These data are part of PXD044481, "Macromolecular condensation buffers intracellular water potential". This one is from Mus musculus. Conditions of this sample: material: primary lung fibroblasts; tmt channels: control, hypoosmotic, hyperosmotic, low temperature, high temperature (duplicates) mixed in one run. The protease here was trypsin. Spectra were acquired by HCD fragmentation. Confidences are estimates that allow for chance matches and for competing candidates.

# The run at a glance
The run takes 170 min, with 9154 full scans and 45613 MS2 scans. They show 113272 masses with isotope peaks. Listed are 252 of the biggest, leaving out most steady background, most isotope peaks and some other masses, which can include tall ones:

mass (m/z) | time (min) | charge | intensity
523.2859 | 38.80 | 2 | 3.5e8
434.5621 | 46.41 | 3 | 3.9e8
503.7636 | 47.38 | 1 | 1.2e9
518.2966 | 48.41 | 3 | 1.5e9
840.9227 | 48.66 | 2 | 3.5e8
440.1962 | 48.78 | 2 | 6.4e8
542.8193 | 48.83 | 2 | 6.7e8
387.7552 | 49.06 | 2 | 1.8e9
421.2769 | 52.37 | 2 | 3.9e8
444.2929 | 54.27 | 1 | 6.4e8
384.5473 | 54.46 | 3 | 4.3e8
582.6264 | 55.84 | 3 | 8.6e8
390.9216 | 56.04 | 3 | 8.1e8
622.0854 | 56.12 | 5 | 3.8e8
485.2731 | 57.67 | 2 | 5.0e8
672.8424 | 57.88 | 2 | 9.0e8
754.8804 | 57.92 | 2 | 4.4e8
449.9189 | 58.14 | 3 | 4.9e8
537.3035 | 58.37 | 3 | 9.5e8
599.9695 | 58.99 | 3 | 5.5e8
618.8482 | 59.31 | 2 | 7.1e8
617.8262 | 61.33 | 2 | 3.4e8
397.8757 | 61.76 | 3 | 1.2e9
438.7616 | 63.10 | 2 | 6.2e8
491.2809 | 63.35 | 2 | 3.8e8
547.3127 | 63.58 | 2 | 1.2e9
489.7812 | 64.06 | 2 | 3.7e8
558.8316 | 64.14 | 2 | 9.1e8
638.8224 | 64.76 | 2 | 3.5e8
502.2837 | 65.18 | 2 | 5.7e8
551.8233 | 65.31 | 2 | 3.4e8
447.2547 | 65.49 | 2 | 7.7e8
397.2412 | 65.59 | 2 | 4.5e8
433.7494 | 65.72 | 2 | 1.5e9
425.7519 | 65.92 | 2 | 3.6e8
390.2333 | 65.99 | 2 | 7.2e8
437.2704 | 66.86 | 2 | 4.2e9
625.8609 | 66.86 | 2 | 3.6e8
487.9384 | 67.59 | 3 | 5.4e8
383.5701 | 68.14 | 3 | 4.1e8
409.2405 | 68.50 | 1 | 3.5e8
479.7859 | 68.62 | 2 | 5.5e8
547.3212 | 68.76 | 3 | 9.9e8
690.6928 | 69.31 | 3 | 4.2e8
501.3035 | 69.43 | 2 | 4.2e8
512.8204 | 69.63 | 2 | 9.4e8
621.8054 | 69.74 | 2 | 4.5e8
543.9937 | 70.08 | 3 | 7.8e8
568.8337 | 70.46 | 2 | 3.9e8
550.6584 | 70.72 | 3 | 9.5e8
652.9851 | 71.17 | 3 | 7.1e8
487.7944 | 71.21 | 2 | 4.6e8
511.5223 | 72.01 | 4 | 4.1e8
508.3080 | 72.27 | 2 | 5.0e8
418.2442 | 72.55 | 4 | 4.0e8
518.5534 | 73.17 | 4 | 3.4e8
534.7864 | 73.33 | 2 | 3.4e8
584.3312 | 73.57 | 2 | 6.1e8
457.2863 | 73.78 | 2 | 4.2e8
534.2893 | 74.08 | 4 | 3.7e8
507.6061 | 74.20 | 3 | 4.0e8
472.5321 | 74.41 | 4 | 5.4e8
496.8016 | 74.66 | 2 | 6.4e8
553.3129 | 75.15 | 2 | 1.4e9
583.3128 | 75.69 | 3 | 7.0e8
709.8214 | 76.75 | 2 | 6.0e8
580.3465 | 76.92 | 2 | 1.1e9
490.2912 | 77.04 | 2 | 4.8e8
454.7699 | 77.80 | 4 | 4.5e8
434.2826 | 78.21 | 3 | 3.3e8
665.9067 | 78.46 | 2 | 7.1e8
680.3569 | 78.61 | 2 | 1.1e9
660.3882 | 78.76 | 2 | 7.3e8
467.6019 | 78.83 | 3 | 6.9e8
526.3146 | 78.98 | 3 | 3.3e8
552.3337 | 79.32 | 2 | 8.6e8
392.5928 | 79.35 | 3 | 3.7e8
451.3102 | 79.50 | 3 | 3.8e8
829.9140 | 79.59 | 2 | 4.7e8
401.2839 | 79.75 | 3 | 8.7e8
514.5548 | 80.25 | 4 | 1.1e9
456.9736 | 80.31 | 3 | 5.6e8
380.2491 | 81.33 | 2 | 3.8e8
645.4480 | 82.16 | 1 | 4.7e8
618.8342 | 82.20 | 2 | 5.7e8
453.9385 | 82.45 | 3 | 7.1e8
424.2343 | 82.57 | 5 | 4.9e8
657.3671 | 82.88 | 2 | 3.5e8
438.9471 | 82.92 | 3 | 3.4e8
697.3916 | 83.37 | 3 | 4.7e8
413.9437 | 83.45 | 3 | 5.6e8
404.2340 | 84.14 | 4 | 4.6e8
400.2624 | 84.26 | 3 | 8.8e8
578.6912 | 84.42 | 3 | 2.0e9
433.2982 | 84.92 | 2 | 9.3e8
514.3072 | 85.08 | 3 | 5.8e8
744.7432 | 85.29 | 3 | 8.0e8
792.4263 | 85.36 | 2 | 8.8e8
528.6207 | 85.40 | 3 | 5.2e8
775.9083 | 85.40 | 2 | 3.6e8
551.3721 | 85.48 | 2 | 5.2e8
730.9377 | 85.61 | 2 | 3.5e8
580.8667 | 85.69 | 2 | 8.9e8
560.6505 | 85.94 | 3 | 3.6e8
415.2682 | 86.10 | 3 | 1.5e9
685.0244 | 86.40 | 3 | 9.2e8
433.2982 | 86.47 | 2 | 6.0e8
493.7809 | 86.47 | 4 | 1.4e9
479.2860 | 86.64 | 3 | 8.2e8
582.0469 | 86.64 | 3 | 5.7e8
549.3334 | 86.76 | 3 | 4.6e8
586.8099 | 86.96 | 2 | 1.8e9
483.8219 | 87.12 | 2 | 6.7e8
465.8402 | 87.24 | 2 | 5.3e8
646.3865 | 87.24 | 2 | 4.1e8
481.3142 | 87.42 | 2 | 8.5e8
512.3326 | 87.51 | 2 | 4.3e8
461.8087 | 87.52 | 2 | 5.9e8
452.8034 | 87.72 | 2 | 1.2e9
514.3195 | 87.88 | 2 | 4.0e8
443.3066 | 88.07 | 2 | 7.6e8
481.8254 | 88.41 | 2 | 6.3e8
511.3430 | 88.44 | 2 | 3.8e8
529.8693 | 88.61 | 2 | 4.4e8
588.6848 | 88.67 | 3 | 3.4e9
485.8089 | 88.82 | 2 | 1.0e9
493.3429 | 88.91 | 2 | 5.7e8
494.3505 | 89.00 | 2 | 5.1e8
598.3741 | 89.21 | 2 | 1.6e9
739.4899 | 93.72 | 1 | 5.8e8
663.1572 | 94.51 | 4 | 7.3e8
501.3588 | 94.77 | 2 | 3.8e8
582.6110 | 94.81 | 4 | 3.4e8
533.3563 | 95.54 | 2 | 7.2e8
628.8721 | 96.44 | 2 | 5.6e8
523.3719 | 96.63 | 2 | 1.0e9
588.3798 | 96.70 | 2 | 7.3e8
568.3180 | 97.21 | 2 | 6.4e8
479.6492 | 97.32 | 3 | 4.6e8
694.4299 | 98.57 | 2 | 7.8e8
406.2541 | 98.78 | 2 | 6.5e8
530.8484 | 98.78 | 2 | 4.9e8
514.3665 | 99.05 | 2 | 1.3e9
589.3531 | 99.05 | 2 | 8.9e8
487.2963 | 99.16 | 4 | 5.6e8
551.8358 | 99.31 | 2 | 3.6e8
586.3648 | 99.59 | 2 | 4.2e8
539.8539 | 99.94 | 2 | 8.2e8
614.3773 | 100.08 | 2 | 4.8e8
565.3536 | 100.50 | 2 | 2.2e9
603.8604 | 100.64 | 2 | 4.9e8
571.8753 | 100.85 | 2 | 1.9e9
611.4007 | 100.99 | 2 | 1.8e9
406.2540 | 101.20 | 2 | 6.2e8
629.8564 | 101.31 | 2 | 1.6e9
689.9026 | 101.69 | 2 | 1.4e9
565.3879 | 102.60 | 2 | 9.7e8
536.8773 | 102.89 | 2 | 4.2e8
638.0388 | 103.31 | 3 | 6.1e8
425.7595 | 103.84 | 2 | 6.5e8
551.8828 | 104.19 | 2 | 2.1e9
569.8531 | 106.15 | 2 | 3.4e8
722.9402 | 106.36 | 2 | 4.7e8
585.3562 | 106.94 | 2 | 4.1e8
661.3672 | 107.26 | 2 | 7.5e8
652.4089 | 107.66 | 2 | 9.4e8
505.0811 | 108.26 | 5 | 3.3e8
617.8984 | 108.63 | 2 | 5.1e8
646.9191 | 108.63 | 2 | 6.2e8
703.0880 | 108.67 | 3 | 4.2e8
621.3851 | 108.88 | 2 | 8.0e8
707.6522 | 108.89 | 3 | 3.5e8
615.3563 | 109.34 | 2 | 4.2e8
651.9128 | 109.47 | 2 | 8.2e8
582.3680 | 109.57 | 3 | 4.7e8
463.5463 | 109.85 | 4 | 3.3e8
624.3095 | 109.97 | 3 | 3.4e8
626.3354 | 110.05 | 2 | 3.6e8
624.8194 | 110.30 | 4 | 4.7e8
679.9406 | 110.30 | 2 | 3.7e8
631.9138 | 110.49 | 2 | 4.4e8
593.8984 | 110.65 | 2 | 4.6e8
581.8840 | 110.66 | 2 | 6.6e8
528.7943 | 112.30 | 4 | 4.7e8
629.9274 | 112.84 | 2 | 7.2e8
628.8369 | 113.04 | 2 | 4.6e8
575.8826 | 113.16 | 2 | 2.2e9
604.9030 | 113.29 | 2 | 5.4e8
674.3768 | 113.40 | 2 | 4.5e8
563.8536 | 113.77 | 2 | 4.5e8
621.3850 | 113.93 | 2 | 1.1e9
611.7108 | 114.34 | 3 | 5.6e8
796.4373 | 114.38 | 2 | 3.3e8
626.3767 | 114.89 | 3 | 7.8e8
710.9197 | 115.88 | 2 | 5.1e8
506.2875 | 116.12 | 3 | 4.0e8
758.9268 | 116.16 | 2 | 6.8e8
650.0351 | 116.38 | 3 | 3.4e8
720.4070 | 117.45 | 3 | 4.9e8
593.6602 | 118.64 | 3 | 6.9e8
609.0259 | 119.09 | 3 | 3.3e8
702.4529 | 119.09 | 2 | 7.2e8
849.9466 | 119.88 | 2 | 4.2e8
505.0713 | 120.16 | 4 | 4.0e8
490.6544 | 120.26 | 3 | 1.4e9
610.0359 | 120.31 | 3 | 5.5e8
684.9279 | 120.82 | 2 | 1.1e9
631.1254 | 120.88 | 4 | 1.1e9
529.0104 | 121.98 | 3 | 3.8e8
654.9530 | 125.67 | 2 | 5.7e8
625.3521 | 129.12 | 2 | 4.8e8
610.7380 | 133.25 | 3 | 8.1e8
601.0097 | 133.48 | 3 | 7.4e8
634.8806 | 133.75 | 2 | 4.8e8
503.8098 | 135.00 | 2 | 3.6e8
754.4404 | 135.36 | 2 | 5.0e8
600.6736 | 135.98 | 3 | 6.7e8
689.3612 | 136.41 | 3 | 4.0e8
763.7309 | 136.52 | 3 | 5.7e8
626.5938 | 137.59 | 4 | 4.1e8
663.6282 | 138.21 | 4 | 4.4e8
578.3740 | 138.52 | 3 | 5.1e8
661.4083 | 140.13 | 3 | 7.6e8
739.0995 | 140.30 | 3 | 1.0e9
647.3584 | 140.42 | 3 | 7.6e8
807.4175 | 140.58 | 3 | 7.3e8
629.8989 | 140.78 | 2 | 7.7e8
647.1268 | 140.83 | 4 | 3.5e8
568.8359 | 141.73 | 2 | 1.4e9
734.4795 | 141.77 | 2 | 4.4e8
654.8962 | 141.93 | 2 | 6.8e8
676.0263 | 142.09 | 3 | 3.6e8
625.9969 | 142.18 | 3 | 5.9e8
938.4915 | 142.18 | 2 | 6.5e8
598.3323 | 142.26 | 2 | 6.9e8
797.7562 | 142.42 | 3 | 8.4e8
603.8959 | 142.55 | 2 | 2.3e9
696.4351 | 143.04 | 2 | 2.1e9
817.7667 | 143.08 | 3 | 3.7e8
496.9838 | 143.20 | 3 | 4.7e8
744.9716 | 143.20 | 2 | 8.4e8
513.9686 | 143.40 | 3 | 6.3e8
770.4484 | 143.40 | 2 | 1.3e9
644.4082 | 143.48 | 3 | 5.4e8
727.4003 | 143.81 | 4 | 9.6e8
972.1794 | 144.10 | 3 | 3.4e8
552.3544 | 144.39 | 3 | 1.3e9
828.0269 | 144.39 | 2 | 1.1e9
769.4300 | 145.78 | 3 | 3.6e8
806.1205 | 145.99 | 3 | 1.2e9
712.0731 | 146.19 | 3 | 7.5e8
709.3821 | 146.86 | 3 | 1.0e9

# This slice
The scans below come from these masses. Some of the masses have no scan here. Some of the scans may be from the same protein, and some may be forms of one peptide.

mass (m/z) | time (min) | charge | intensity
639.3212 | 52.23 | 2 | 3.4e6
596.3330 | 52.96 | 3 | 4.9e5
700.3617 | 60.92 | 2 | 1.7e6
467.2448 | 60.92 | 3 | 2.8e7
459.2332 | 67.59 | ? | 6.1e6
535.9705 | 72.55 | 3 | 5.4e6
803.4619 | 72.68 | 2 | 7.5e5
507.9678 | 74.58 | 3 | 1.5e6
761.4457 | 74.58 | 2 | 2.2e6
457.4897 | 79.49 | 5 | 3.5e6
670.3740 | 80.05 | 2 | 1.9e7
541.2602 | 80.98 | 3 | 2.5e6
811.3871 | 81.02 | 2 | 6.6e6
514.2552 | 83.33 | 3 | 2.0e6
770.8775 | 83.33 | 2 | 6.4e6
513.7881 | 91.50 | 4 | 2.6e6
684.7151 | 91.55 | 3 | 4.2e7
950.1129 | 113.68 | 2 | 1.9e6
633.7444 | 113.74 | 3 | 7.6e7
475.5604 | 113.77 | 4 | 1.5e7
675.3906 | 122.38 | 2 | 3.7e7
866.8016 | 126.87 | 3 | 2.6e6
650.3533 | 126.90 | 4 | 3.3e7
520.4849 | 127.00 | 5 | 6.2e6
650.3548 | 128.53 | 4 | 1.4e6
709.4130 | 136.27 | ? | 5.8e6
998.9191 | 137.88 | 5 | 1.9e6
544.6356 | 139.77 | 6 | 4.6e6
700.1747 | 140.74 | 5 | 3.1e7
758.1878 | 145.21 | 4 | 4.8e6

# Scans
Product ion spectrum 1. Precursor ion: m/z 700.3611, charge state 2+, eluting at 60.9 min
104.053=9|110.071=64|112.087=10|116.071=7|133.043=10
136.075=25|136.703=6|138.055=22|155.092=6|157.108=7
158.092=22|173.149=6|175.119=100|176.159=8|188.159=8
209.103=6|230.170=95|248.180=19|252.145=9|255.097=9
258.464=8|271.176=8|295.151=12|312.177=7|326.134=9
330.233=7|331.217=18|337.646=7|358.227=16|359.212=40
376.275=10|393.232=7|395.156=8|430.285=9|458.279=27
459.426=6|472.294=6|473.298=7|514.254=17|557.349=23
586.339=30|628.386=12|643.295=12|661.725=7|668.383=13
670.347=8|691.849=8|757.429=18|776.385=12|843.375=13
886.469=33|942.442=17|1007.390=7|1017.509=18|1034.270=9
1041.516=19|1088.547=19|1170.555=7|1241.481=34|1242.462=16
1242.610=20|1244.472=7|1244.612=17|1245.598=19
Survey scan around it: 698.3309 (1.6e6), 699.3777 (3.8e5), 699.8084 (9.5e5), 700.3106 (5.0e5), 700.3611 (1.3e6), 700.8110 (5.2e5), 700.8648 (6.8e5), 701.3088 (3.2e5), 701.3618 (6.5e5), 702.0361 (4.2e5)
Top candidate: [TMT6plex]-EVVAEEMAHR
Confidence: high, 99%
Labelled peaks: y(1) at 175.12 | tag ion at 230.17 | immonium H at 110.07 | b(1) at 359.21 | b(6) at 886.47 | b(2) at 458.28 | b(3) at 557.35 | y(1)-NH3 at 158.09 | b(8) at 1088.55 | y(9) at 1041.52 | b(5) at 757.43 | a(1) at 331.22 | b(7) at 1017.51 | y(8) at 942.44 | y(4) at 514.25 | y(7) at 843.38 | b(4) at 628.39 | y(5) at 643.30 | y(2)-NH3 at 295.15 | immonium R-NH3 at 112.09 | a(2) at 430.29 | immonium M at 104.05 | prec-NH3²⁺ at 691.85 | y(2) at 312.18 | y(1)-H2O at 157.11 | internal AH at 209.10

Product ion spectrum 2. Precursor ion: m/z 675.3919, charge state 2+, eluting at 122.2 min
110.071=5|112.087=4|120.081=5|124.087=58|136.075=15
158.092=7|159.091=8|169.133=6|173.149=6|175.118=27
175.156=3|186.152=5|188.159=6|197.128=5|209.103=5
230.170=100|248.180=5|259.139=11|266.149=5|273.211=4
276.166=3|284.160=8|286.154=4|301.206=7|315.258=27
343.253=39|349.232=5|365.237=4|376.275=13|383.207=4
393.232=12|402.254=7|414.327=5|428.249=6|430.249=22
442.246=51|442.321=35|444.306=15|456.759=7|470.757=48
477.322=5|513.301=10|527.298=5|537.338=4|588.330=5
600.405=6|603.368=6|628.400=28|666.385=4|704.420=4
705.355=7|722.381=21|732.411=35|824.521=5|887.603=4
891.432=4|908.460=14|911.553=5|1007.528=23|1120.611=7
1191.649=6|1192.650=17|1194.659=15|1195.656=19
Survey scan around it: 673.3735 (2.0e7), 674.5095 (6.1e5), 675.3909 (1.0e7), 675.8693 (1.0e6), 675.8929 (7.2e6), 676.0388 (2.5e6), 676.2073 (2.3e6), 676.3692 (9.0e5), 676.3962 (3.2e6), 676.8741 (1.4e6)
Top candidate: [TMT6plex]-IVWPVSYTR
Confidence: high, 99%
Labelled peaks: tag ion at 230.17 | b(1) at 343.25 | b(2) at 442.32 | b(3) at 628.40 | y(1) at 175.12 | a(1) at 315.26 | y(8) at 1007.53 | y(6) at 722.38 | immonium Y at 136.08 | y(7) at 908.46 | y(2)-NH3 at 259.14 | immonium W at 159.09 | internal PVS at 284.16 | y(6)-NH3 at 705.36 | y(1)-NH3 at 158.09 | a(3) at 600.41 | a(2) at 414.33 | internal PVS-H2O at 266.15 | b(5) at 824.52 | b(6) at 911.55 | internal VWP at 383.21 | y(7)-NH3 at 891.43 | immonium R-NH3 at 112.09 | prec-H2O²⁺ at 666.39 | y(2) at 276.17

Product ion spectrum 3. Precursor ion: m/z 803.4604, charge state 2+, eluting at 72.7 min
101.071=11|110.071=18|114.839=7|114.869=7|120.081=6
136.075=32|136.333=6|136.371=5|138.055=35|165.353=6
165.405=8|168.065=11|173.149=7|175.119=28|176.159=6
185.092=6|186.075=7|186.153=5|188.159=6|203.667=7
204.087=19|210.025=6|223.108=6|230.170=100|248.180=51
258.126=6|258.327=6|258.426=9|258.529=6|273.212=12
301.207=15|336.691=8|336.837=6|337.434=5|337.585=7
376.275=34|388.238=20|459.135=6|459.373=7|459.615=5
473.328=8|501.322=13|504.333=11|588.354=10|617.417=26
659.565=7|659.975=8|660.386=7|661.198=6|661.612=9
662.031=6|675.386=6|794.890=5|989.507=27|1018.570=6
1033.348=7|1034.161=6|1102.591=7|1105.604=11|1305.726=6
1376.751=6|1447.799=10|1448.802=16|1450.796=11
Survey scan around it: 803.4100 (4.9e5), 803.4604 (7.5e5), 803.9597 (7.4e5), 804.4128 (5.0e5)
Top candidate: [TMT6plex]-ASLSSQADLQK[TMT6plex]
Confidence: high, 99%
Labelled peaks: tag ion at 230.17 | y(1) at 376.28 | b(8) at 989.51 | y(3) at 617.42 | b(2) at 388.24 | b(1) at 301.21 | b(3) at 501.32 | a(1) at 273.21 | immonium Q at 101.07 | y(2) at 504.33 | y(8) at 1105.60 | b(4) at 588.35 | a(3) at 473.33 | b(9) at 1102.59 | y(7) at 1018.57 | b(5) at 675.39 | y(10) at 1305.73

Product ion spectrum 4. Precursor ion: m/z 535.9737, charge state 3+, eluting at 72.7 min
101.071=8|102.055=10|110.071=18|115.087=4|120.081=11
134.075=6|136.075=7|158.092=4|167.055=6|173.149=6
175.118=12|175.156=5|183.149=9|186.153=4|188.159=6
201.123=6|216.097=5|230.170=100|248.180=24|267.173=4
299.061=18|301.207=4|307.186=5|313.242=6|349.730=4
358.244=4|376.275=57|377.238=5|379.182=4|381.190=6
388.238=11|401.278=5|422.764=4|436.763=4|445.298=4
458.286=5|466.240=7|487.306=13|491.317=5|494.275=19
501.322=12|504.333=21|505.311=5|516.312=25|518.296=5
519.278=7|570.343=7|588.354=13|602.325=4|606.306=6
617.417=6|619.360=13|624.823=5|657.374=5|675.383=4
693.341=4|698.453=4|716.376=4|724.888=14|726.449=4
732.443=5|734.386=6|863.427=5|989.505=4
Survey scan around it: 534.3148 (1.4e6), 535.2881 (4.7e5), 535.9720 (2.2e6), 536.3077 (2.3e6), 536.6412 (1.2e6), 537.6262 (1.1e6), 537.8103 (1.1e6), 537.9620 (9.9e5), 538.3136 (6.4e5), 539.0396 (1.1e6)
The same neutral mass as scan 3, at another charge and at about the same time. Recurring here: scan 3's b(2), b(3), b(4), b(5), b(8), y(1), y(2) and y(3).
Top candidate: [TMT6plex]-ASLSSQADLQK[TMT6plex]
Confidence: fairly high, 90%
Labelled peaks: tag ion at 230.17 | y(1) at 376.28 | y(2) at 504.33 | b(4) at 588.35 | y(2)-NH3 at 487.31 | b(3) at 501.32 | b(2) at 388.24 | immonium Q at 101.07 | b(4)-H2O at 570.34 | y(3) at 617.42 | b(5)-H2O at 657.37 | y(4) at 732.44 | b(8) at 989.51 | b(5) at 675.38 | b(1) at 301.21

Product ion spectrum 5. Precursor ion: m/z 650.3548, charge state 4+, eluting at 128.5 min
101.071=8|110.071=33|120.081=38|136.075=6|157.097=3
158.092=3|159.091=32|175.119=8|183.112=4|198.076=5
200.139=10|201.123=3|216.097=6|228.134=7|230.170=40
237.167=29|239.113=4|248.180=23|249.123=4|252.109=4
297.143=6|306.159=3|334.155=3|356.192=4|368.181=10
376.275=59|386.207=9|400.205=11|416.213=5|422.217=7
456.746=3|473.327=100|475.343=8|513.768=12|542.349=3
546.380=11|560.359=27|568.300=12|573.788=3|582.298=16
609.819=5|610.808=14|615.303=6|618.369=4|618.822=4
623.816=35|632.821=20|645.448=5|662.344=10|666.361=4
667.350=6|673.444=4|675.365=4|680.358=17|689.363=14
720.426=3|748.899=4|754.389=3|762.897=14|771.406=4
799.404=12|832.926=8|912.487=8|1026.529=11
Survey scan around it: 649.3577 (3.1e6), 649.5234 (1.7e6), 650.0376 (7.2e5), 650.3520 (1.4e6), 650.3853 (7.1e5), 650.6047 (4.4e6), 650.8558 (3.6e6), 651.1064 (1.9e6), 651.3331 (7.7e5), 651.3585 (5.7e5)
Top candidate: [TMT6plex]-FNGGGHINHTIFWTNLSPK[TMT6plex]
Confidence: high, 99%
Labelled peaks: y(2) at 473.33 | y(1) at 376.28 | tag ion at 230.17 | immonium F at 120.08 | b(10)-H2O²⁺ at 623.82 | immonium H at 110.07 | immonium W at 159.09 | y(2)²⁺ at 237.17 | y(3) at 560.36 | b(10)²⁺ at 632.82 | b(16)³⁺ at 680.36 | b(9)²⁺ at 582.30 | b(12)²⁺ at 762.90 | b(11)²⁺ at 689.36 | b(6) at 799.40 | b(8)²⁺ at 513.77 | b(6)²⁺ at 400.21 | b(8) at 1026.53 | internal IN-CO at 200.14 | b(5) at 662.34 | b(7) at 912.49 | internal IN at 228.13 | b(10)³⁺ at 422.22 | internal TN at 216.10 | internal TNLS at 416.21 | a(6) at 771.41 | y(4) at 673.44 | internal NH at 252.11 | internal LS-H2O at 183.11 | internal HT at 239.11 | internal LS at 201.12 | internal FW-CO at 306.16 | b(12)-NH3²⁺ at 754.39 | y(3)-H2O at 542.35 | internal FW at 334.16 | b(7)²⁺ at 456.75 | b(9)-NH3²⁺ at 573.79

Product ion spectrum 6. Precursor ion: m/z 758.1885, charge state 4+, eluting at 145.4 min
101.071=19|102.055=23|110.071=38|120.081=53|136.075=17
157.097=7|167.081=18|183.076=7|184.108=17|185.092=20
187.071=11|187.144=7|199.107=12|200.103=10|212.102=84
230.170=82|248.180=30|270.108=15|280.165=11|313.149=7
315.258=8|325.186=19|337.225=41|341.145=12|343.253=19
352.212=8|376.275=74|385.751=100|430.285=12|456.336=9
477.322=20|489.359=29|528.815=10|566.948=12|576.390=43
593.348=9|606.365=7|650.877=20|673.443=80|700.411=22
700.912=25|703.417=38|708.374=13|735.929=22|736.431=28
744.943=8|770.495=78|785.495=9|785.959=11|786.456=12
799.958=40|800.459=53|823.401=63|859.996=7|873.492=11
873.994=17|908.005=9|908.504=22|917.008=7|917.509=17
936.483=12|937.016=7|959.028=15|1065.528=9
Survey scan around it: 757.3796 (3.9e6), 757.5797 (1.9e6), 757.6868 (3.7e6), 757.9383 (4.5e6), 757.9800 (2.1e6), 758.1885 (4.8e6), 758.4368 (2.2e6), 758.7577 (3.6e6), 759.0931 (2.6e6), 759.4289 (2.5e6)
Top candidate: [TMT6plex]-LLTIDRDLMVAQFSTPNLPPSLK[TMT6plex] via the M+2 peak
Confidence: high, 98%
Labelled peaks: y(5)²⁺ at 385.75 | internal PN at 212.10 | tag ion at 230.17 | y(4) at 673.44 | y(5) at 770.50 | y(1) at 376.28 | b(12)²⁺ iso1 at 800.46 | immonium F at 120.08 | y(3) at 576.39 | y(4)²⁺ at 337.23 | b(12)²⁺ at 799.96 | y(2) at 489.36 | b(11)²⁺ iso1 at 736.43 | b(10)²⁺ iso1 at 700.91 | b(11)²⁺ at 735.93 | b(10)²⁺ at 700.41 | b(14)-H2O²⁺ iso1 at 908.50 | b(9)²⁺ at 650.88 | internal PS at 185.09 | b(1) at 343.25 | internal PNL at 325.19 | immonium Q at 101.07 | internal PS-H2O at 167.08 | b(13)²⁺ iso1 at 873.99 | b(14)²⁺ iso1 at 917.51 | internal PN-CO at 184.11 | internal TP at 199.11 | b(13)²⁺ at 873.49 | b(7)²⁺ at 528.82 | internal AQ at 200.10 | b(2) at 456.34 | b(5) at 785.50 | b(14)-H2O²⁺ at 908.01 | a(1) at 315.26 | b(14)²⁺ at 917.01 | internal PS-CO at 157.10 | internal TPN at 313.15

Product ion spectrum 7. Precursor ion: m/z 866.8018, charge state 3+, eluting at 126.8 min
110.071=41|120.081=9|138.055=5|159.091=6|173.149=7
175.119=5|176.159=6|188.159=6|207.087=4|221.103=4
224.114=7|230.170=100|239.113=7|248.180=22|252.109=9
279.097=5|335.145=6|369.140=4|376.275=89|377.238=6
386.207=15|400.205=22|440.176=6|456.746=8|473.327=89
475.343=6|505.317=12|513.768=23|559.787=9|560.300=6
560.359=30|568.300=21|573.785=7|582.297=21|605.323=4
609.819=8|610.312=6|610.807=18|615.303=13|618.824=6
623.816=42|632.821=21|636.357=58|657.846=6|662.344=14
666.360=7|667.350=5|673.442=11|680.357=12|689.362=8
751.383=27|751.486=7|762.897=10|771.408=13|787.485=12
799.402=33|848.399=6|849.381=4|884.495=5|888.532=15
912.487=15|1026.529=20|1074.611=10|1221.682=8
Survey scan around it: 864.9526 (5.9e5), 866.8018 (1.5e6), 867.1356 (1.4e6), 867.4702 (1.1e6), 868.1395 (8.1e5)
The same neutral mass as scan 5, in a different charge state, but 2 min earlier. Recurring here: scan 5's b(9)²⁺, b(10)²⁺, b(11)²⁺, b(12)²⁺, y(1), y(2), y(3) and y(4).
Top candidate: [TMT6plex]-FNGGGHINHTIFWTNLSPK[TMT6plex]
Confidence: high, 99%
Labelled peaks: tag ion at 230.17 | y(2) at 473.33 | y(1) at 376.28 | b(10)-H2O²⁺ at 623.82 | immonium H at 110.07 | b(6) at 799.40 | y(3) at 560.36 | b(8)²⁺ at 513.77 | b(6)²⁺ at 400.21 | b(9)²⁺ at 582.30 | b(10)²⁺ at 632.82 | b(8) at 1026.53 | b(7) at 912.49 | y(6) at 888.53 | b(5) at 662.34 | a(6) at 771.41 | y(5) at 787.49 | b(11)-H2O²⁺ at 680.36 | y(4) at 673.44 | y(7) at 1074.61 | b(12)²⁺ at 762.90 | immonium F at 120.08 | internal NH at 252.11 | y(8) at 1221.68 | b(7)²⁺ at 456.75 | b(11)²⁺ at 689.36 | internal NH-CO at 224.11 | b(9)-NH3²⁺ at 573.79 | internal HT at 239.11 | immonium W at 159.09 | b(1) at 377.24 | a(7) at 884.50 | internal HT-H2O at 221.10 | b(4) at 605.32

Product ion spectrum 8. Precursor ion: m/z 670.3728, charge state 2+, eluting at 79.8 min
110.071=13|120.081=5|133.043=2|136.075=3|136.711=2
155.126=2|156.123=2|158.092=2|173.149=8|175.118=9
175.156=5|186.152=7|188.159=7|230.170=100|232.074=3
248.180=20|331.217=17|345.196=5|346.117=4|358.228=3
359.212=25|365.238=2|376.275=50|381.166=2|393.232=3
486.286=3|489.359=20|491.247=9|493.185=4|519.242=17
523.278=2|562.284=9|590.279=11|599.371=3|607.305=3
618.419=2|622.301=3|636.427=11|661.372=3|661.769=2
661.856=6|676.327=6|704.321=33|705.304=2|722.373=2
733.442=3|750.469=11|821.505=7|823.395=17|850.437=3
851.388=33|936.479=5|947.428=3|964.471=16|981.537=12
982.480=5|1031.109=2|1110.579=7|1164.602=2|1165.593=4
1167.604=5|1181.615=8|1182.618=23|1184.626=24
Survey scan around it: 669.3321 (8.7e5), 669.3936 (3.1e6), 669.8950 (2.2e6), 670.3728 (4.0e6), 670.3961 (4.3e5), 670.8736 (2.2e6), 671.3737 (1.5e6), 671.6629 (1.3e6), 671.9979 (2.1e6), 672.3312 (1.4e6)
Top candidate: [TMT6plex]-EC[Carbamidomethyl]ANFIK[TMT6plex]
Confidence: high, 99%
Labelled peaks: tag ion at 230.17 | y(1) at 376.28 | b(4) at 704.32 | b(5) at 851.39 | b(1) at 359.21 | y(2) at 489.36 | a(1) at 331.22 | a(5) at 823.40 | b(2) at 519.24 | b(6) at 964.47 | y(6) at 981.54 | y(3) at 636.43 | y(4) at 750.47 | b(3) at 590.28 | a(3) at 562.28 | a(2) at 491.25 | y(5) at 821.51 | prec-NH3²⁺ at 661.86 | a(4) at 676.33 | immonium F at 120.08 | a(6) at 936.48 | internal C[Carbamidomethyl]AN at 346.12 | internal C[Carbamidomethyl]ANF at 493.19 | prec-H2O²⁺ at 661.37 | internal C[Carbamidomethyl]A at 232.07 | y(4)-NH3 at 733.44 | immonium C(cam) at 133.04 | y(3)-H2O at 618.42

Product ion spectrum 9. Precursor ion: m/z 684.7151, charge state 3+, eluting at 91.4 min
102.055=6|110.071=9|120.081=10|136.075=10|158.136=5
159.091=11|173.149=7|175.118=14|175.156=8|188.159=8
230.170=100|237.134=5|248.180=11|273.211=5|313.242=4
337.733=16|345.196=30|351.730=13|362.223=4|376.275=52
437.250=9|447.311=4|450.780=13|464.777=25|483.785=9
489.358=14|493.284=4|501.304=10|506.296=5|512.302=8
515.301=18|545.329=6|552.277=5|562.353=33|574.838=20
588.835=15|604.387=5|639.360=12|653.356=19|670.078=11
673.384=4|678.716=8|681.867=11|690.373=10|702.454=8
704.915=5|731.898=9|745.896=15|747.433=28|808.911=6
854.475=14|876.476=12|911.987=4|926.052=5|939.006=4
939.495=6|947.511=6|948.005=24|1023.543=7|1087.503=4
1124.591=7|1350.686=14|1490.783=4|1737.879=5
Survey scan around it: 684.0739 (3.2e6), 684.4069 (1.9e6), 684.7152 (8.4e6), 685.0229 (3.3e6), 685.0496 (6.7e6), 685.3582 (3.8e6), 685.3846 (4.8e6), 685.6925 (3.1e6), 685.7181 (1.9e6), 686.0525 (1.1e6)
Top candidate: [TMT6plex]-DK[TMT6plex]PETFEGQWK[TMT6plex]
Confidence: high, 99%
Labelled peaks: tag ion at 230.17 | y(1) at 376.28 | y(2) at 562.35 | b(1) at 345.20 | y(4) at 747.43 | b(4)²⁺ at 464.78 | b(7)²⁺ at 653.36 | b(5)²⁺ at 515.30 | b(9)²⁺ at 745.90 | b(6)²⁺ at 588.84 | y(10)²⁺ at 854.48 | y(9) at 1350.69 | b(2)²⁺ at 351.73 | y(5) at 876.48 | immonium W at 159.09 | b(8)²⁺ at 681.87 | immonium F at 120.08 | b(2) at 702.45 | prec-H2O³⁺ at 678.72 | y(6) at 1023.54 | y(7) at 1124.59 | immonium E at 102.06 | y(2)-NH3 at 545.33 | b(5)-H2O²⁺ at 506.30 | y(3)-NH3 at 673.38 | b(9) at 1490.78

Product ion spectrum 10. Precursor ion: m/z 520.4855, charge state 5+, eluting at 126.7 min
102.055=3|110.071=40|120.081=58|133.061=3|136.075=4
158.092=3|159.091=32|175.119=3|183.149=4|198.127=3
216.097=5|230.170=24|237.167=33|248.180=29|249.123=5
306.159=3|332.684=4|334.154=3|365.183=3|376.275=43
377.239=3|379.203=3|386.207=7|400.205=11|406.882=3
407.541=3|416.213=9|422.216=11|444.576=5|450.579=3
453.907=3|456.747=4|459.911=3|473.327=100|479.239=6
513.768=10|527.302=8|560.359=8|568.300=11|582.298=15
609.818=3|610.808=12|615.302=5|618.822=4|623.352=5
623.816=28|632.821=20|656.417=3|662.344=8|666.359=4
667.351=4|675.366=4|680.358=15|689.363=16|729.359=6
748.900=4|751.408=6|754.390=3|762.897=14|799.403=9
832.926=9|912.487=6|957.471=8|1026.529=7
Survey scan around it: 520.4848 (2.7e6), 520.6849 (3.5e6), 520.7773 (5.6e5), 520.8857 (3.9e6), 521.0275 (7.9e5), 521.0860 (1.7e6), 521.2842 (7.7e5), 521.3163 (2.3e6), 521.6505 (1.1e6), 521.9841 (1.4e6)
Same neutral mass as scan 5, at another charge, but 2 min earlier. Shared peaks include scan 5's b(10)³⁺, b(11)²⁺, b(12)²⁺, b(16)³⁺, y(1), y(2), y(2)²⁺ and y(3).
Top candidate: [TMT6plex]-FNGGGHINHTIFWTNLSPK[TMT6plex]
Confidence: high, 99%
Labelled peaks: y(2) at 473.33 | immonium F at 120.08 | y(1) at 376.28 | immonium H at 110.07 | y(2)²⁺ at 237.17 | immonium W at 159.09 | b(10)-H2O²⁺ at 623.82 | tag ion at 230.17 | b(10)²⁺ at 632.82 | b(11)²⁺ at 689.36 | b(9)²⁺ at 582.30 | b(16)³⁺ at 680.36 | b(12)²⁺ at 762.90 | b(10)³⁺ at 422.22 | b(6)²⁺ at 400.21 | b(8)²⁺ at 513.77 | internal TNLS at 416.21 | b(6) at 799.40 | b(5) at 662.34 | y(3) at 560.36 | b(8) at 1026.53 | b(7) at 912.49 | internal TN at 216.10 | b(7)²⁺ at 456.75 | internal FW at 334.15 | y(4)-NH3 at 656.42 | b(11)³⁺ at 459.91 | b(12)-NH3²⁺ at 754.39 | b(1) at 377.24 | internal FW-CO at 306.16

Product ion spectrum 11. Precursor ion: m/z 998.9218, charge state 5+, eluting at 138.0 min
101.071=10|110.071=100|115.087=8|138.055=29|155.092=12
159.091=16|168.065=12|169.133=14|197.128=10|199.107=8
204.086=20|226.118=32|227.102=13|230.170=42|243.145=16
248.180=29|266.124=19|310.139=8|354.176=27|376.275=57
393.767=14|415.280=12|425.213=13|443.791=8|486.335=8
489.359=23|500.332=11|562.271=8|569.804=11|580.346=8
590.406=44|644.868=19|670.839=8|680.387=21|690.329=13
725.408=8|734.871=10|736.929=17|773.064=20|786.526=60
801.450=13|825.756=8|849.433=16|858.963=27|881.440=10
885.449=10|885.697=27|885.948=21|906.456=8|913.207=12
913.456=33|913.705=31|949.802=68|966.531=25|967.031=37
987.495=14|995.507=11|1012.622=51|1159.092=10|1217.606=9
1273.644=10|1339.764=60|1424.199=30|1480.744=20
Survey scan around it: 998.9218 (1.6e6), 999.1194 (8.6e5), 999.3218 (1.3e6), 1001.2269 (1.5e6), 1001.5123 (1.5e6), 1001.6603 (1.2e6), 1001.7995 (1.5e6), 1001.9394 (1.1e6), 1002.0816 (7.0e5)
Top candidate: [TMT6plex]-LK[TMT6plex]EGIC[Carbamidomethyl]EALEDSGGRQDSAAWDLPQQAHQPTEPEPVTIK[TMT6plex] via the M+2 peak
Confidence: fairly high, 95%
Labelled peaks: immonium H at 110.07 | b(22)³⁺ at 949.80 | y(5) at 786.53 | y(10) at 1339.76 | y(1) at 376.28 | y(7) at 1012.62 | y(3) at 590.41 | tag ion at 230.17 | internal PQ at 226.12 | b(22)²⁺ at 1424.20 | internal PQQ at 354.18 | b(11)²⁺ at 858.96 | y(2) at 489.36 | b(8)²⁺ at 680.39 | b(17)³⁺ at 773.06 | b(23)²⁺ at 1480.74 | internal HQ at 266.12 | b(7)²⁺ at 644.87 | b(9)²⁺ at 736.93 | b(20)³⁺ at 849.43 | immonium W at 159.09 | internal PV-CO at 169.13 | y(5)²⁺ at 393.77 | b(23)³⁺ at 987.50 | internal EP at 227.10 | b(10)²⁺ at 801.45 | internal PQQA at 425.21 | internal PQQAHQ at 690.33 | b(3)²⁺ at 415.28 | b(5)²⁺ at 500.33 | b(17)²⁺ at 1159.09 | internal PV at 197.13 | b(20)²⁺ at 1273.64 | immonium Q at 101.07 | internal PT at 199.11 | internal PQQAH at 562.27 | b(19)³⁺ at 825.76 | b(6)²⁺ at 580.35 | b(4)²⁺ at 443.79 | y(11)-H2O²⁺ at 725.41

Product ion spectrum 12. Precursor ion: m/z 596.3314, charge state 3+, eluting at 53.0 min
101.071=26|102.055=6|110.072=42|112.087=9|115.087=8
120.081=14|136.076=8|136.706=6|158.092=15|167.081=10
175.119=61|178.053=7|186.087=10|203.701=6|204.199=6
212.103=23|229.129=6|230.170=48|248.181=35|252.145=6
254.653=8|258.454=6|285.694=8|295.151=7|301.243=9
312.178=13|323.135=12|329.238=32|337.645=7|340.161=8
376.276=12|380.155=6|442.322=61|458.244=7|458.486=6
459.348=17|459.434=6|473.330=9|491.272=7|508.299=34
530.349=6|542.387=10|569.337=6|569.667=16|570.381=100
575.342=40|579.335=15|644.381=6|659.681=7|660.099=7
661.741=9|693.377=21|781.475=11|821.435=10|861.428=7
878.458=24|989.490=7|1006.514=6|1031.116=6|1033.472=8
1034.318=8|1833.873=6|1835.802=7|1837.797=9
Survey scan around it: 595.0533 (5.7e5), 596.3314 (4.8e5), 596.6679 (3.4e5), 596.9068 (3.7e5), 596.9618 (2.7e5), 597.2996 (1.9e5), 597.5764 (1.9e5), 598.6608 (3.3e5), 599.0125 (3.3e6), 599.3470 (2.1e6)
Top candidate: [TMT6plex]-VLQPNQGQNAPVHR
Confidence: high, 99%
Labelled peaks: b(3) at 570.38 | y(1) at 175.12 | b(2) at 442.32 | tag ion at 230.17 | immonium H at 110.07 | y(4) at 508.30 | b(1) at 329.24 | immonium Q at 101.07 | y(8) at 878.46 | internal PN at 212.10 | y(6) at 693.38 | y(5) at 579.34 | y(1)-NH3 at 158.09 | y(2) at 312.18 | b(5) at 781.48 | internal QG at 186.09 | a(3) at 542.39 | y(7) at 821.44 | immonium R-NH3 at 112.09 | a(1) at 301.24 | y(4)²⁺ at 254.65 | internal QPN at 340.16 | y(9)-NH3 at 989.49 | y(2)-NH3 at 295.15 | y(8)-NH3 at 861.43 | y(4)-NH3 at 491.27 | y(9) at 1006.51

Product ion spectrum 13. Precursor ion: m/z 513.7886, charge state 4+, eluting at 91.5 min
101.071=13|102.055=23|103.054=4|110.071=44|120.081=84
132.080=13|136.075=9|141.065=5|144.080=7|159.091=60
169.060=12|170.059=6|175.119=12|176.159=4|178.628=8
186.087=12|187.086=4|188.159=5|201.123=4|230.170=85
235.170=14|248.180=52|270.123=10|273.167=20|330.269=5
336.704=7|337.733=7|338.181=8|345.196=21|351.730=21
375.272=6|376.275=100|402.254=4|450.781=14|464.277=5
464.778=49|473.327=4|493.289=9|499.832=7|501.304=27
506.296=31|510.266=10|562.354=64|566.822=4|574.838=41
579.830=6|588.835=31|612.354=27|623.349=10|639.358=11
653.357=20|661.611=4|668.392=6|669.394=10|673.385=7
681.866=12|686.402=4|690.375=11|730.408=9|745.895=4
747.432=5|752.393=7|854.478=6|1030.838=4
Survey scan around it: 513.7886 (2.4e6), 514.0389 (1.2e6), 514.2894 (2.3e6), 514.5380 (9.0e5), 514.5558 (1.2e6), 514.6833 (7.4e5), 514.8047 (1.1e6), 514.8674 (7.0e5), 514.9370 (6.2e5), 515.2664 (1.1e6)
Same neutral mass as scan 9, in a different charge state and at about the same time. The peaks in common include that scan's b(6)²⁺, b(7)²⁺, b(8)²⁺, b(9)²⁺, y(1), y(2), y(4) and y(10)²⁺.
Top candidate: [TMT6plex]-DK[TMT6plex]PETFEGQWK[TMT6plex]
Confidence: high, 99%
Labelled peaks: y(1) at 376.28 | tag ion at 230.17 | immonium F at 120.08 | y(2) at 562.35 | immonium W at 159.09 | b(4)²⁺ at 464.78 | b(6)²⁺ at 588.84 | b(5)-H2O²⁺ at 506.30 | immonium E at 102.06 | b(2)²⁺ at 351.73 | b(1) at 345.20 | y(2)-NH3²⁺ at 273.17 | b(7)²⁺ at 653.36 | immonium Q at 101.07 | b(8)²⁺ at 681.87 | internal GQ at 186.09 | y(4)-NH3 at 730.41 | y(3)-NH3 at 673.39 | b(6)-H2O²⁺ at 579.83 | y(10)²⁺ at 854.48 | y(4) at 747.43 | b(9)²⁺ at 745.90

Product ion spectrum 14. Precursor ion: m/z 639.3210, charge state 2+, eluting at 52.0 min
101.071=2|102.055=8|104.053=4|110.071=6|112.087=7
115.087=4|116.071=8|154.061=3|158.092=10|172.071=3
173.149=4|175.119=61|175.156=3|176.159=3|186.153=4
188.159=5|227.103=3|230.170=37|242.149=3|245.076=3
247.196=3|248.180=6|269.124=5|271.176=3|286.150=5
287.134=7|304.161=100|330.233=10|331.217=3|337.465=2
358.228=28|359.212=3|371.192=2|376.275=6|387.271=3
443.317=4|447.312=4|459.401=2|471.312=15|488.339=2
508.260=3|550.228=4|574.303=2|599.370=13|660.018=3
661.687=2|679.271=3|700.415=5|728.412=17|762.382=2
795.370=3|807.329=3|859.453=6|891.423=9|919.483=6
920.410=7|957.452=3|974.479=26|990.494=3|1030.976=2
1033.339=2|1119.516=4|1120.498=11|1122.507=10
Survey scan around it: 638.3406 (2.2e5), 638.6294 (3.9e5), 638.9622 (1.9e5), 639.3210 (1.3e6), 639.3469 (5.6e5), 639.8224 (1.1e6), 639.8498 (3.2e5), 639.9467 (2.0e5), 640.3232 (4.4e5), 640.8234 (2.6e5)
Top candidate: [TMT6plex]-QLQEMDER
Confidence: high, 99%
Labelled peaks: y(2) at 304.16 | y(1) at 175.12 | tag ion at 230.17 | b(1) at 358.23 | b(6) at 974.48 | b(4) at 728.41 | b(2) at 471.31 | b(3) at 599.37 | a(1) at 330.23 | y(1)-NH3 at 158.09 | immonium E at 102.06 | immonium R-NH3 at 112.09 | y(7) at 920.41 | y(2)-NH3 at 287.13 | b(5) at 859.45 | y(2)-H2O at 286.15 | a(4) at 700.42 | immonium M at 104.05 | a(2) at 443.32 | y(4) at 550.23 | internal DE at 245.08 | y(6) at 807.33 | internal LQ at 242.15 | b(6)-NH3 at 957.45 | y(5) at 679.27 | internal LQE at 371.19 | immonium Q at 101.07
Probable co-eluting peptide: [TMT6plex]-EGSASTEVLR [z=2] - y(3) at 387.27 | b(4) at 574.30 | b(6) at 762.38 | b(7) at 891.42 | y(9) at 919.48 | b(8) at 990.49

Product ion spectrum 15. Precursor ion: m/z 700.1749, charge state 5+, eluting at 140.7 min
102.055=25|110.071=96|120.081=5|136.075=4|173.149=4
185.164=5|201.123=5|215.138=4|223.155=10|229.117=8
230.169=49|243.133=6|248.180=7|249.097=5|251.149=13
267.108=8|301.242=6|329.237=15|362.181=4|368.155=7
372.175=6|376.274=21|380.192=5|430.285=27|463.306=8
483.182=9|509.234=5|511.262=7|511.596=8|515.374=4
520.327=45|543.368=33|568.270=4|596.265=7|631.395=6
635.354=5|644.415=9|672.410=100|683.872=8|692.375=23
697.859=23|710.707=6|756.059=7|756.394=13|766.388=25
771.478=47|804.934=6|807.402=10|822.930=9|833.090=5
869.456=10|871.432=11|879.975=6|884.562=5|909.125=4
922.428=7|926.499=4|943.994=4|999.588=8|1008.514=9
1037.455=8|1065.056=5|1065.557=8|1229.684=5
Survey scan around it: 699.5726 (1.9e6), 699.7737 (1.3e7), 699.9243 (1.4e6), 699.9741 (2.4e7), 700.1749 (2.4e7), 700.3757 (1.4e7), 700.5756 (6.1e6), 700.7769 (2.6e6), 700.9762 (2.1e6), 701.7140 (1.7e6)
Top candidate: [TMT6plex]-VTLEVIDTEHLEELLHK[TMT6plex]DDDGDGSK[TMT6plex] via the M+2 peak
Confidence: high, 99%
Labelled peaks: b(4) at 672.41 | immonium H at 110.07 | tag ion at 230.17 | b(5) at 771.48 | y(3) at 520.33 | b(3) at 543.37 | b(2) at 430.29 | y(10)²⁺ at 766.39 | immonium E at 102.06 | y(5) at 692.38 | y(9)²⁺ at 697.86 | y(1) at 376.27 | b(1) at 329.24 | internal HL at 251.15 | y(16)³⁺ iso1 at 756.39 | y(6) at 807.40 | y(2)-H2O²⁺ at 223.16 | b(13)²⁺ at 869.46 | y(11)²⁺ at 822.93 | y(14)²⁺ at 1008.51 | internal DTEH at 483.18 | a(4) at 644.42 | b(10)²⁺ at 683.87 | y(15)²⁺ iso1 at 1065.56 | b(7) at 999.59 | y(2) at 463.31 | internal EV at 229.12 | internal EH at 267.11 | y(8) at 1037.46 | y(10)³⁺ iso1 at 511.60 | y(10)³⁺ at 511.26 | y(16)³⁺ at 756.06 | internal TEH at 368.16 | y(7) at 922.43 | b(12)²⁺ at 804.93 | internal LE at 243.13 | a(1) at 301.24 | internal LEE at 372.18 | internal EH-H2O at 249.10 | y(15)²⁺ at 1065.06 | b(6) at 884.56 | y(4) at 635.35 | internal EHLE at 509.23 | internal EV-CO at 201.12 | b(9) at 1229.68 | internal EHL at 380.19 | internal TL at 215.14 | internal EHL-H2O at 362.18 | a(3) at 515.37 | y(13)²⁺ at 943.99

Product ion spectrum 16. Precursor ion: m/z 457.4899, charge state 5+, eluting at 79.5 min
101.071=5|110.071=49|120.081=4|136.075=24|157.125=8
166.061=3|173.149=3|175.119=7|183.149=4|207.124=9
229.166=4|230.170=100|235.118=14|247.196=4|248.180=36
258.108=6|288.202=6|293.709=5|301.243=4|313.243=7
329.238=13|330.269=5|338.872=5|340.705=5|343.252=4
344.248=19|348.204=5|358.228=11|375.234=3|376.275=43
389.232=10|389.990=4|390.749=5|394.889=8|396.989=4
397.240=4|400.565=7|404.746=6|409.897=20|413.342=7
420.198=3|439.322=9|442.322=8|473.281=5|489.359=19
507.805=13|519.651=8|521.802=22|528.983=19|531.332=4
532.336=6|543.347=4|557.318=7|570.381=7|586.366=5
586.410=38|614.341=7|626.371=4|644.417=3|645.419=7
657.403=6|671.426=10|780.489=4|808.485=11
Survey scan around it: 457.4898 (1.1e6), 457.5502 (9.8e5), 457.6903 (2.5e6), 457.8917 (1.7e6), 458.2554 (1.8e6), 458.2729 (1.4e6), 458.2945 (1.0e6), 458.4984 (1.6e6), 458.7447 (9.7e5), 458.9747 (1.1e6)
Top candidate: [TMT6plex]-VIQTHPHANK[TMT6plex]LPLK[TMT6plex]
Confidence: high, 99%
Labelled peaks: tag ion at 230.17 | immonium H at 110.07 | y(1) at 376.28 | y(3) at 586.41 | b(7)²⁺ at 521.80 | b(9)³⁺ at 409.90 | y(2) at 489.36 | b(10)³⁺ at 528.98 | internal HP at 235.12 | b(1) at 329.24 | b(5) at 808.49 | b(4) at 671.43 | internal HP-CO at 207.12 | b(2) at 442.32 | b(8)²⁺ at 557.32 | b(3) at 570.38 | b(9)²⁺ at 614.34 | b(5)²⁺ at 404.75 | y(3)²⁺ at 293.71 | b(7)³⁺ at 348.20 | immonium Q at 101.07 | a(5) at 780.49 | a(1) at 301.24 | internal ANK[TMT6plex] at 543.35 | internal PHAN at 420.20

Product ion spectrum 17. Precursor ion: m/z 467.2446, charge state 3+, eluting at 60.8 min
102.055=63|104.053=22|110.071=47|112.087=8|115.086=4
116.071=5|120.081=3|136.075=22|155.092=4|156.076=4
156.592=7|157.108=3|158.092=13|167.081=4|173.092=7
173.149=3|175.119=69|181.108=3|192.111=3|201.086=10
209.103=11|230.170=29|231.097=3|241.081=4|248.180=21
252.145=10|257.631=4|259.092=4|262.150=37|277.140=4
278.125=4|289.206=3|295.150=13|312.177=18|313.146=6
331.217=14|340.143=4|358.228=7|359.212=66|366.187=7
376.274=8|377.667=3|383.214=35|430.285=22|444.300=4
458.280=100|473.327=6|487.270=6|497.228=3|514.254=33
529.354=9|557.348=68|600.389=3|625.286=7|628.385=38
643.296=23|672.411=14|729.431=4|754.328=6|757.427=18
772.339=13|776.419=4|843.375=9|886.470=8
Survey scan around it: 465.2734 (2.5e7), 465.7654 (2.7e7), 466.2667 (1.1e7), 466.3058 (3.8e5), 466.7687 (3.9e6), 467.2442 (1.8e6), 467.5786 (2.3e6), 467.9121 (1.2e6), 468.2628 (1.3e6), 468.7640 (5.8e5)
The same neutral mass as scan 1, at another charge and at about the same time. Shared peaks include that scan's b(4), b(5), b(6), y(1), y(2), y(4), y(5) and y(7).
Top candidate: [TMT6plex]-EVVAEEMAHR
Confidence: high, 99%
Labelled peaks: b(2) at 458.28 | y(1) at 175.12 | b(3) at 557.35 | b(1) at 359.21 | immonium E at 102.06 | immonium H at 110.07 | b(4) at 628.39 | y(3) at 383.21 | y(4) at 514.25 | tag ion at 230.17 | y(5) at 643.30 | immonium M at 104.05 | a(2) at 430.29 | b(5) at 757.43 | y(2) at 312.18 | a(1) at 331.22 | y(1)-NH3 at 158.09 | y(2)-NH3 at 295.15 | y(6) at 772.34 | internal AH at 209.10 | internal AE at 201.09 | y(7) at 843.38 | a(3) at 529.35 | b(6) at 886.47 | immonium R-NH3 at 112.09 | y(2)²⁺ at 156.59 | internal AE-CO at 173.09 | y(5)-H2O at 625.29 | y(3)-NH3 at 366.19 | y(6)-H2O at 754.33 | y(5)-H2O²⁺ at 313.15 | internal MAH at 340.14 | internal EE-H2O at 241.08 | internal EE at 259.09 | y(4)²⁺ at 257.63 | a(5) at 729.43 | y(6)-H2O²⁺ at 377.67 | internal AH-CO at 181.11 | y(3)²⁺ at 192.11 | y(4)-NH3 at 497.23 | a(4) at 600.39 | internal EE-CO at 231.10 | y(1)-H2O at 157.11

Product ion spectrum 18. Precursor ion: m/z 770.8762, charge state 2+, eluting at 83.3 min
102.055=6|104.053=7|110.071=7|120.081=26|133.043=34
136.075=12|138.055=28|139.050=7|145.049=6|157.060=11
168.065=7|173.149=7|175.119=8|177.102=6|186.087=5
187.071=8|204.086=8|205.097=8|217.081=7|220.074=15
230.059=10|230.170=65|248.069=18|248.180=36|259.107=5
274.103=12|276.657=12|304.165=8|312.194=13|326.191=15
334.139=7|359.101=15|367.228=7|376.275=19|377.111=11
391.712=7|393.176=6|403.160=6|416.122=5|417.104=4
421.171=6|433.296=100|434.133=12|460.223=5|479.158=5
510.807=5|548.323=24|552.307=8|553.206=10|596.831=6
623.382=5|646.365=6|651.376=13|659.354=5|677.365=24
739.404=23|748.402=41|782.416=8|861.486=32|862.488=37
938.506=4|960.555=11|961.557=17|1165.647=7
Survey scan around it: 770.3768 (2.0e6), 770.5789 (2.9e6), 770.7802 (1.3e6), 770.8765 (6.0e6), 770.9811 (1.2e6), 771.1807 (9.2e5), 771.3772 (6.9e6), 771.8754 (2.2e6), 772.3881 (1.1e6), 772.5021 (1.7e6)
Top candidate: C[Carbamidomethyl]SEGFVLAEDGK[TMT6plex]
Confidence: high, 99%
Labelled peaks: y(2) at 433.30 | tag ion at 230.17 | y(5) at 748.40 | a(1) at 133.04 | y(6) at 861.49 | immonium F at 120.08 | y(3) at 548.32 | y(4) at 677.37 | y(1) at 376.28 | b(2) at 248.07 | a(2) at 220.07 | b(3)-H2O at 359.10 | b(4) at 434.13 | internal SEG at 274.10 | y(7) at 960.56 | b(3) at 377.11 | b(2)-H2O at 230.06 | internal EG at 187.07 | internal GF at 205.10 | internal GFV at 304.17 | internal SE at 217.08 | internal EGF at 334.14 | internal SEGF at 421.17 | internal GF-CO at 177.10 | immonium E at 102.06 | y(4)-H2O at 659.35 | b(4)-H2O at 416.12

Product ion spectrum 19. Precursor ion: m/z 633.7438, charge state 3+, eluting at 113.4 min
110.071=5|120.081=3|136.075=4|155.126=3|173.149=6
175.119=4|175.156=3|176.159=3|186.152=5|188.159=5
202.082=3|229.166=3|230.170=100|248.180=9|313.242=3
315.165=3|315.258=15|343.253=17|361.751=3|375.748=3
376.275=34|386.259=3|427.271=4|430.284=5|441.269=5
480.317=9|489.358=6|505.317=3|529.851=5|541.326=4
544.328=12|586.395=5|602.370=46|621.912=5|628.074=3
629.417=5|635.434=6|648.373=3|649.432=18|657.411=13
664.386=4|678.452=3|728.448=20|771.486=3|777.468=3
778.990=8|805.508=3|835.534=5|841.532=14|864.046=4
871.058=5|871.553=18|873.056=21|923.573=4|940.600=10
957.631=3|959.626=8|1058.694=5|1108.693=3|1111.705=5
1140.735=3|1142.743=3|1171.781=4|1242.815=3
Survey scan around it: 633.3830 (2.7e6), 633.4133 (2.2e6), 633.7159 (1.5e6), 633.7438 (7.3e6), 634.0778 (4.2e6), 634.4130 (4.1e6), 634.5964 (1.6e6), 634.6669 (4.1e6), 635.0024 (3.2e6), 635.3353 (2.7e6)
Top candidate: [TMT6plex]-LSNLALVK[TMT6plex]PEK[TMT6plex]
Confidence: high, 99%
Labelled peaks: tag ion at 230.17 | y(3) at 602.37 | y(1) at 376.28 | b(5) at 728.45 | b(8)²⁺ at 649.43 | b(1) at 343.25 | a(1) at 315.26 | b(6) at 841.53 | b(4) at 657.41 | b(3) at 544.33 | b(7) at 940.60 | y(4)²⁺ at 480.32 | y(10)²⁺ at 778.99 | y(4) at 959.63 | y(5)²⁺ at 529.85 | a(4) at 629.42 | b(2) at 430.28 | y(5) at 1058.69 | y(7)²⁺ at 621.91 | y(6)²⁺ at 586.40 | b(7)-NH3 at 923.57 | y(6) at 1171.78 | y(2) at 505.32 | y(7) at 1242.82 | y(8)²⁺ at 678.45 | prec-NH3³⁺ at 628.07 | internal SNL at 315.17 | internal SN at 202.08

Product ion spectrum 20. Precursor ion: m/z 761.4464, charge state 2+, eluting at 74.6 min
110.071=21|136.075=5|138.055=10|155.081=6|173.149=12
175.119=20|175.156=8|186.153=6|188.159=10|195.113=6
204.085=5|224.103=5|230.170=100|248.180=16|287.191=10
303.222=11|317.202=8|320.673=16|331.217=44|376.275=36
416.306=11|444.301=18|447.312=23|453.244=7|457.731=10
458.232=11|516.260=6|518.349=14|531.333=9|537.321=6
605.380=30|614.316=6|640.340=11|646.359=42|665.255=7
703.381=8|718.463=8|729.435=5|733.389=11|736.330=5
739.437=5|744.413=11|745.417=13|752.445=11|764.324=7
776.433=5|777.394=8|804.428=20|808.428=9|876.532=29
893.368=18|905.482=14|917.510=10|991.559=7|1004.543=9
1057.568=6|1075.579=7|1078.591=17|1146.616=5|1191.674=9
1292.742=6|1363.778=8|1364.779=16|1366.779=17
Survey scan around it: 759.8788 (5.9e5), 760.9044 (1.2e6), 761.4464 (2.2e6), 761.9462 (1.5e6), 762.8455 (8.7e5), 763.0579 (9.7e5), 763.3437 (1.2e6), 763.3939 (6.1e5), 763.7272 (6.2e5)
Top candidate: [TMT6plex]-TISDGTISAAK[TMT6plex]
Confidence: high, 99%
Labelled peaks: tag ion at 230.17 | b(1) at 331.22 | b(4) at 646.36 | y(1) at 376.28 | y(4) at 605.38 | y(7) at 876.53 | y(2) at 447.31 | b(6) at 804.43 | b(2) at 444.30 | y(9) at 1078.59 | y(3) at 518.35 | prec-H2O²⁺ at 752.45 | a(2) at 416.31 | a(1) at 303.22 | b(7) at 917.51 | b(8) at 1004.54 | y(10) at 1191.67 | b(3) at 531.33 | y(5) at 718.46 | b(5) at 703.38 | y(8) at 991.56 | b(9) at 1075.58 | b(9)-H2O at 1057.57 | a(6) at 776.43 | b(10) at 1146.62

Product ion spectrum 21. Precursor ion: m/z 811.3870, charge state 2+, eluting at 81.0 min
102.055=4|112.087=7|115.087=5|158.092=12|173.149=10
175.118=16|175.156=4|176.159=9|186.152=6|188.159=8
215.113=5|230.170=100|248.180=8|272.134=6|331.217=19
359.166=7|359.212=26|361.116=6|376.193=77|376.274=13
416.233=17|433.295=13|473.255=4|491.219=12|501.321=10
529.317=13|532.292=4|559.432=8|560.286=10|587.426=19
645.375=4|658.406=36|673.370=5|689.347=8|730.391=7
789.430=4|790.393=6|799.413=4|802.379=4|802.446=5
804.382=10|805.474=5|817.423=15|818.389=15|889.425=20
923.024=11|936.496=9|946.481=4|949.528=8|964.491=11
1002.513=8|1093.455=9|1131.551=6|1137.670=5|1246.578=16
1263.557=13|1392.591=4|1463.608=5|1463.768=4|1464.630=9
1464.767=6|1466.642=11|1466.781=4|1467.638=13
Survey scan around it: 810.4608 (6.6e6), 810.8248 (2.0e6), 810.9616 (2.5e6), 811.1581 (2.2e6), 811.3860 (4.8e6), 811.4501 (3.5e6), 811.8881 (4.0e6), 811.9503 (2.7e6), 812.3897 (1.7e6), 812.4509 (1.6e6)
Top candidate: [TMT6plex]-EGIC[Carbamidomethyl]EALEDSGGR
Confidence: high, 99%
Labelled peaks: tag ion at 230.17 | y(4) at 376.19 | b(1) at 359.21 | b(6) at 889.43 | a(1) at 331.22 | b(2) at 416.23 | b(9) at 1246.58 | y(1) at 175.12 | b(5) at 818.39 | b(3) at 529.32 | y(12) at 1263.56 | y(1)-NH3 at 158.09 | y(5) at 491.22 | a(3) at 501.32 | y(8) at 804.38 | y(10) at 1093.46 | b(7) at 1002.51 | b(4) at 689.35 | immonium R-NH3 at 112.09 | y(4)-NH3 at 359.17 | a(5) at 790.39 | y(3)-NH3 at 272.13 | b(8) at 1131.55 | internal C[Carbamidomethyl]EA at 361.12 | y(2)-NH3 at 215.11 | prec-H2O²⁺ at 802.38 | immonium E at 102.06
Probable co-eluting peptide: [TMT6plex]-EGGSLGSFPQGK[TMT6plex] [z=2] - y(1) at 376.27 | y(2) at 433.30 | b(3) at 473.26 | b(4) at 560.29 | y(4) at 658.41 | b(5) at 673.37 | b(6) at 730.39 | y(5) at 805.47 | b(7) at 817.42 | y(7) at 949.53 | b(8) at 964.49

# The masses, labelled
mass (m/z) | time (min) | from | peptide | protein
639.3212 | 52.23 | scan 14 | [TMT6plex]-QLQEMDER | Fnbp1l
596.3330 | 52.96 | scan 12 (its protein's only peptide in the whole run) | [TMT6plex]-VLQPNQGQNAPVHR | Ccp110 (rests on one peptide)
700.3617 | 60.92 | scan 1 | [TMT6plex]-EVVAEEMAHR | Fnbp1l
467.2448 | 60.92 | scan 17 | [TMT6plex]-EVVAEEMAHR | Fnbp1l
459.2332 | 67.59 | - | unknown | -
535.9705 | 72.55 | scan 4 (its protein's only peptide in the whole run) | [TMT6plex]-ASLSSQADLQK[TMT6plex] | Cobl (rests on one peptide)
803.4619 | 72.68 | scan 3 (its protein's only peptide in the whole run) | [TMT6plex]-ASLSSQADLQK[TMT6plex] | Cobl (rests on one peptide)
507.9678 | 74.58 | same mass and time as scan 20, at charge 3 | [TMT6plex]-TISDGTISAAK[TMT6plex] | Fnbp1l
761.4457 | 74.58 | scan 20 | [TMT6plex]-TISDGTISAAK[TMT6plex] | Fnbp1l
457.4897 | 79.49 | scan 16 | [TMT6plex]-VIQTHPHANK[TMT6plex]LPLK[TMT6plex] | Setd3
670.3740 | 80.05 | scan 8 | [TMT6plex]-EC[Carbamidomethyl]ANFIK[TMT6plex] | Sema3a
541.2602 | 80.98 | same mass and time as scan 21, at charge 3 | [TMT6plex]-EGIC[Carbamidomethyl]EALEDSGGR | Matn2
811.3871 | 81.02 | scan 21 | [TMT6plex]-EGIC[Carbamidomethyl]EALEDSGGR | Matn2
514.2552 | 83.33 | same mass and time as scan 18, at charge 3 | C[Carbamidomethyl]SEGFVLAEDGK[TMT6plex] | Matn2
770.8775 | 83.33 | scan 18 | C[Carbamidomethyl]SEGFVLAEDGK[TMT6plex] | Matn2
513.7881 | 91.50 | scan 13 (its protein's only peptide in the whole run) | [TMT6plex]-DK[TMT6plex]PETFEGQWK[TMT6plex] | Msmo1 (rests on one peptide)
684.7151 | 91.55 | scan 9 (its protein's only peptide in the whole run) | [TMT6plex]-DK[TMT6plex]PETFEGQWK[TMT6plex] | Msmo1 (rests on one peptide)
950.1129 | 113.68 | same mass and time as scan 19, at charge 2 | [TMT6plex]-LSNLALVK[TMT6plex]PEK[TMT6plex] | Pdcd5
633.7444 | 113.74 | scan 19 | [TMT6plex]-LSNLALVK[TMT6plex]PEK[TMT6plex] | Pdcd5
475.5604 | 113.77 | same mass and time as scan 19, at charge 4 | [TMT6plex]-LSNLALVK[TMT6plex]PEK[TMT6plex] | Pdcd5
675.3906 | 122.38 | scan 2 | [TMT6plex]-IVWPVSYTR | Sema3a
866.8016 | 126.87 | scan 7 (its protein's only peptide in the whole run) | [TMT6plex]-FNGGGHINHTIFWTNLSPK[TMT6plex] | Sod2 (rests on one peptide)
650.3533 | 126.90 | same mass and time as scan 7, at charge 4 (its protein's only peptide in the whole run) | [TMT6plex]-FNGGGHINHTIFWTNLSPK[TMT6plex] | Sod2 (rests on one peptide)
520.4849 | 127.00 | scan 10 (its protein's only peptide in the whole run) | [TMT6plex]-FNGGGHINHTIFWTNLSPK[TMT6plex] | Sod2 (rests on one peptide)
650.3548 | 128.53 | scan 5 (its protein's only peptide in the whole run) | [TMT6plex]-FNGGGHINHTIFWTNLSPK[TMT6plex] | Sod2 (rests on one peptide)
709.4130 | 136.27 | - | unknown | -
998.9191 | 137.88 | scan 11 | [TMT6plex]-LK[TMT6plex]EGIC[Carbamidomethyl]EALEDSGGRQDSAAWDLPQQAHQPTEPEPVTIK[TMT6plex] via the M+2 peak | Matn2
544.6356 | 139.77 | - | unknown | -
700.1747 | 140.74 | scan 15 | [TMT6plex]-VTLEVIDTEHLEELLHK[TMT6plex]DDDGDGSK[TMT6plex] via the M+2 peak | Sema3a
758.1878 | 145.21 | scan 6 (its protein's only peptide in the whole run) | [TMT6plex]-LLTIDRDLMVAQFSTPNLPPSLK[TMT6plex] via the M+2 peak | Apeh (rests on one peptide)

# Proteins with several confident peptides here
- Scans 1, 14, 17 and 20: 3 peptides of Formin-binding protein 1-like (Fnbp1l, Q8K012). These scans cover residues 87-96, 214-221 and 293-303 of its 605 residues.
- Scans 2, 8 and 15: 3 peptides of Semaphorin-3A (Sema3a, O08665). These scans cover residues 91-99, 113-119 and 664-688 of its 772 residues.
- Scans 11, 18 and 21: 3 peptides of Matrilin-2 (Matn2, O08746). These scans cover residues 633-644 and 830-868 of its 956 residues.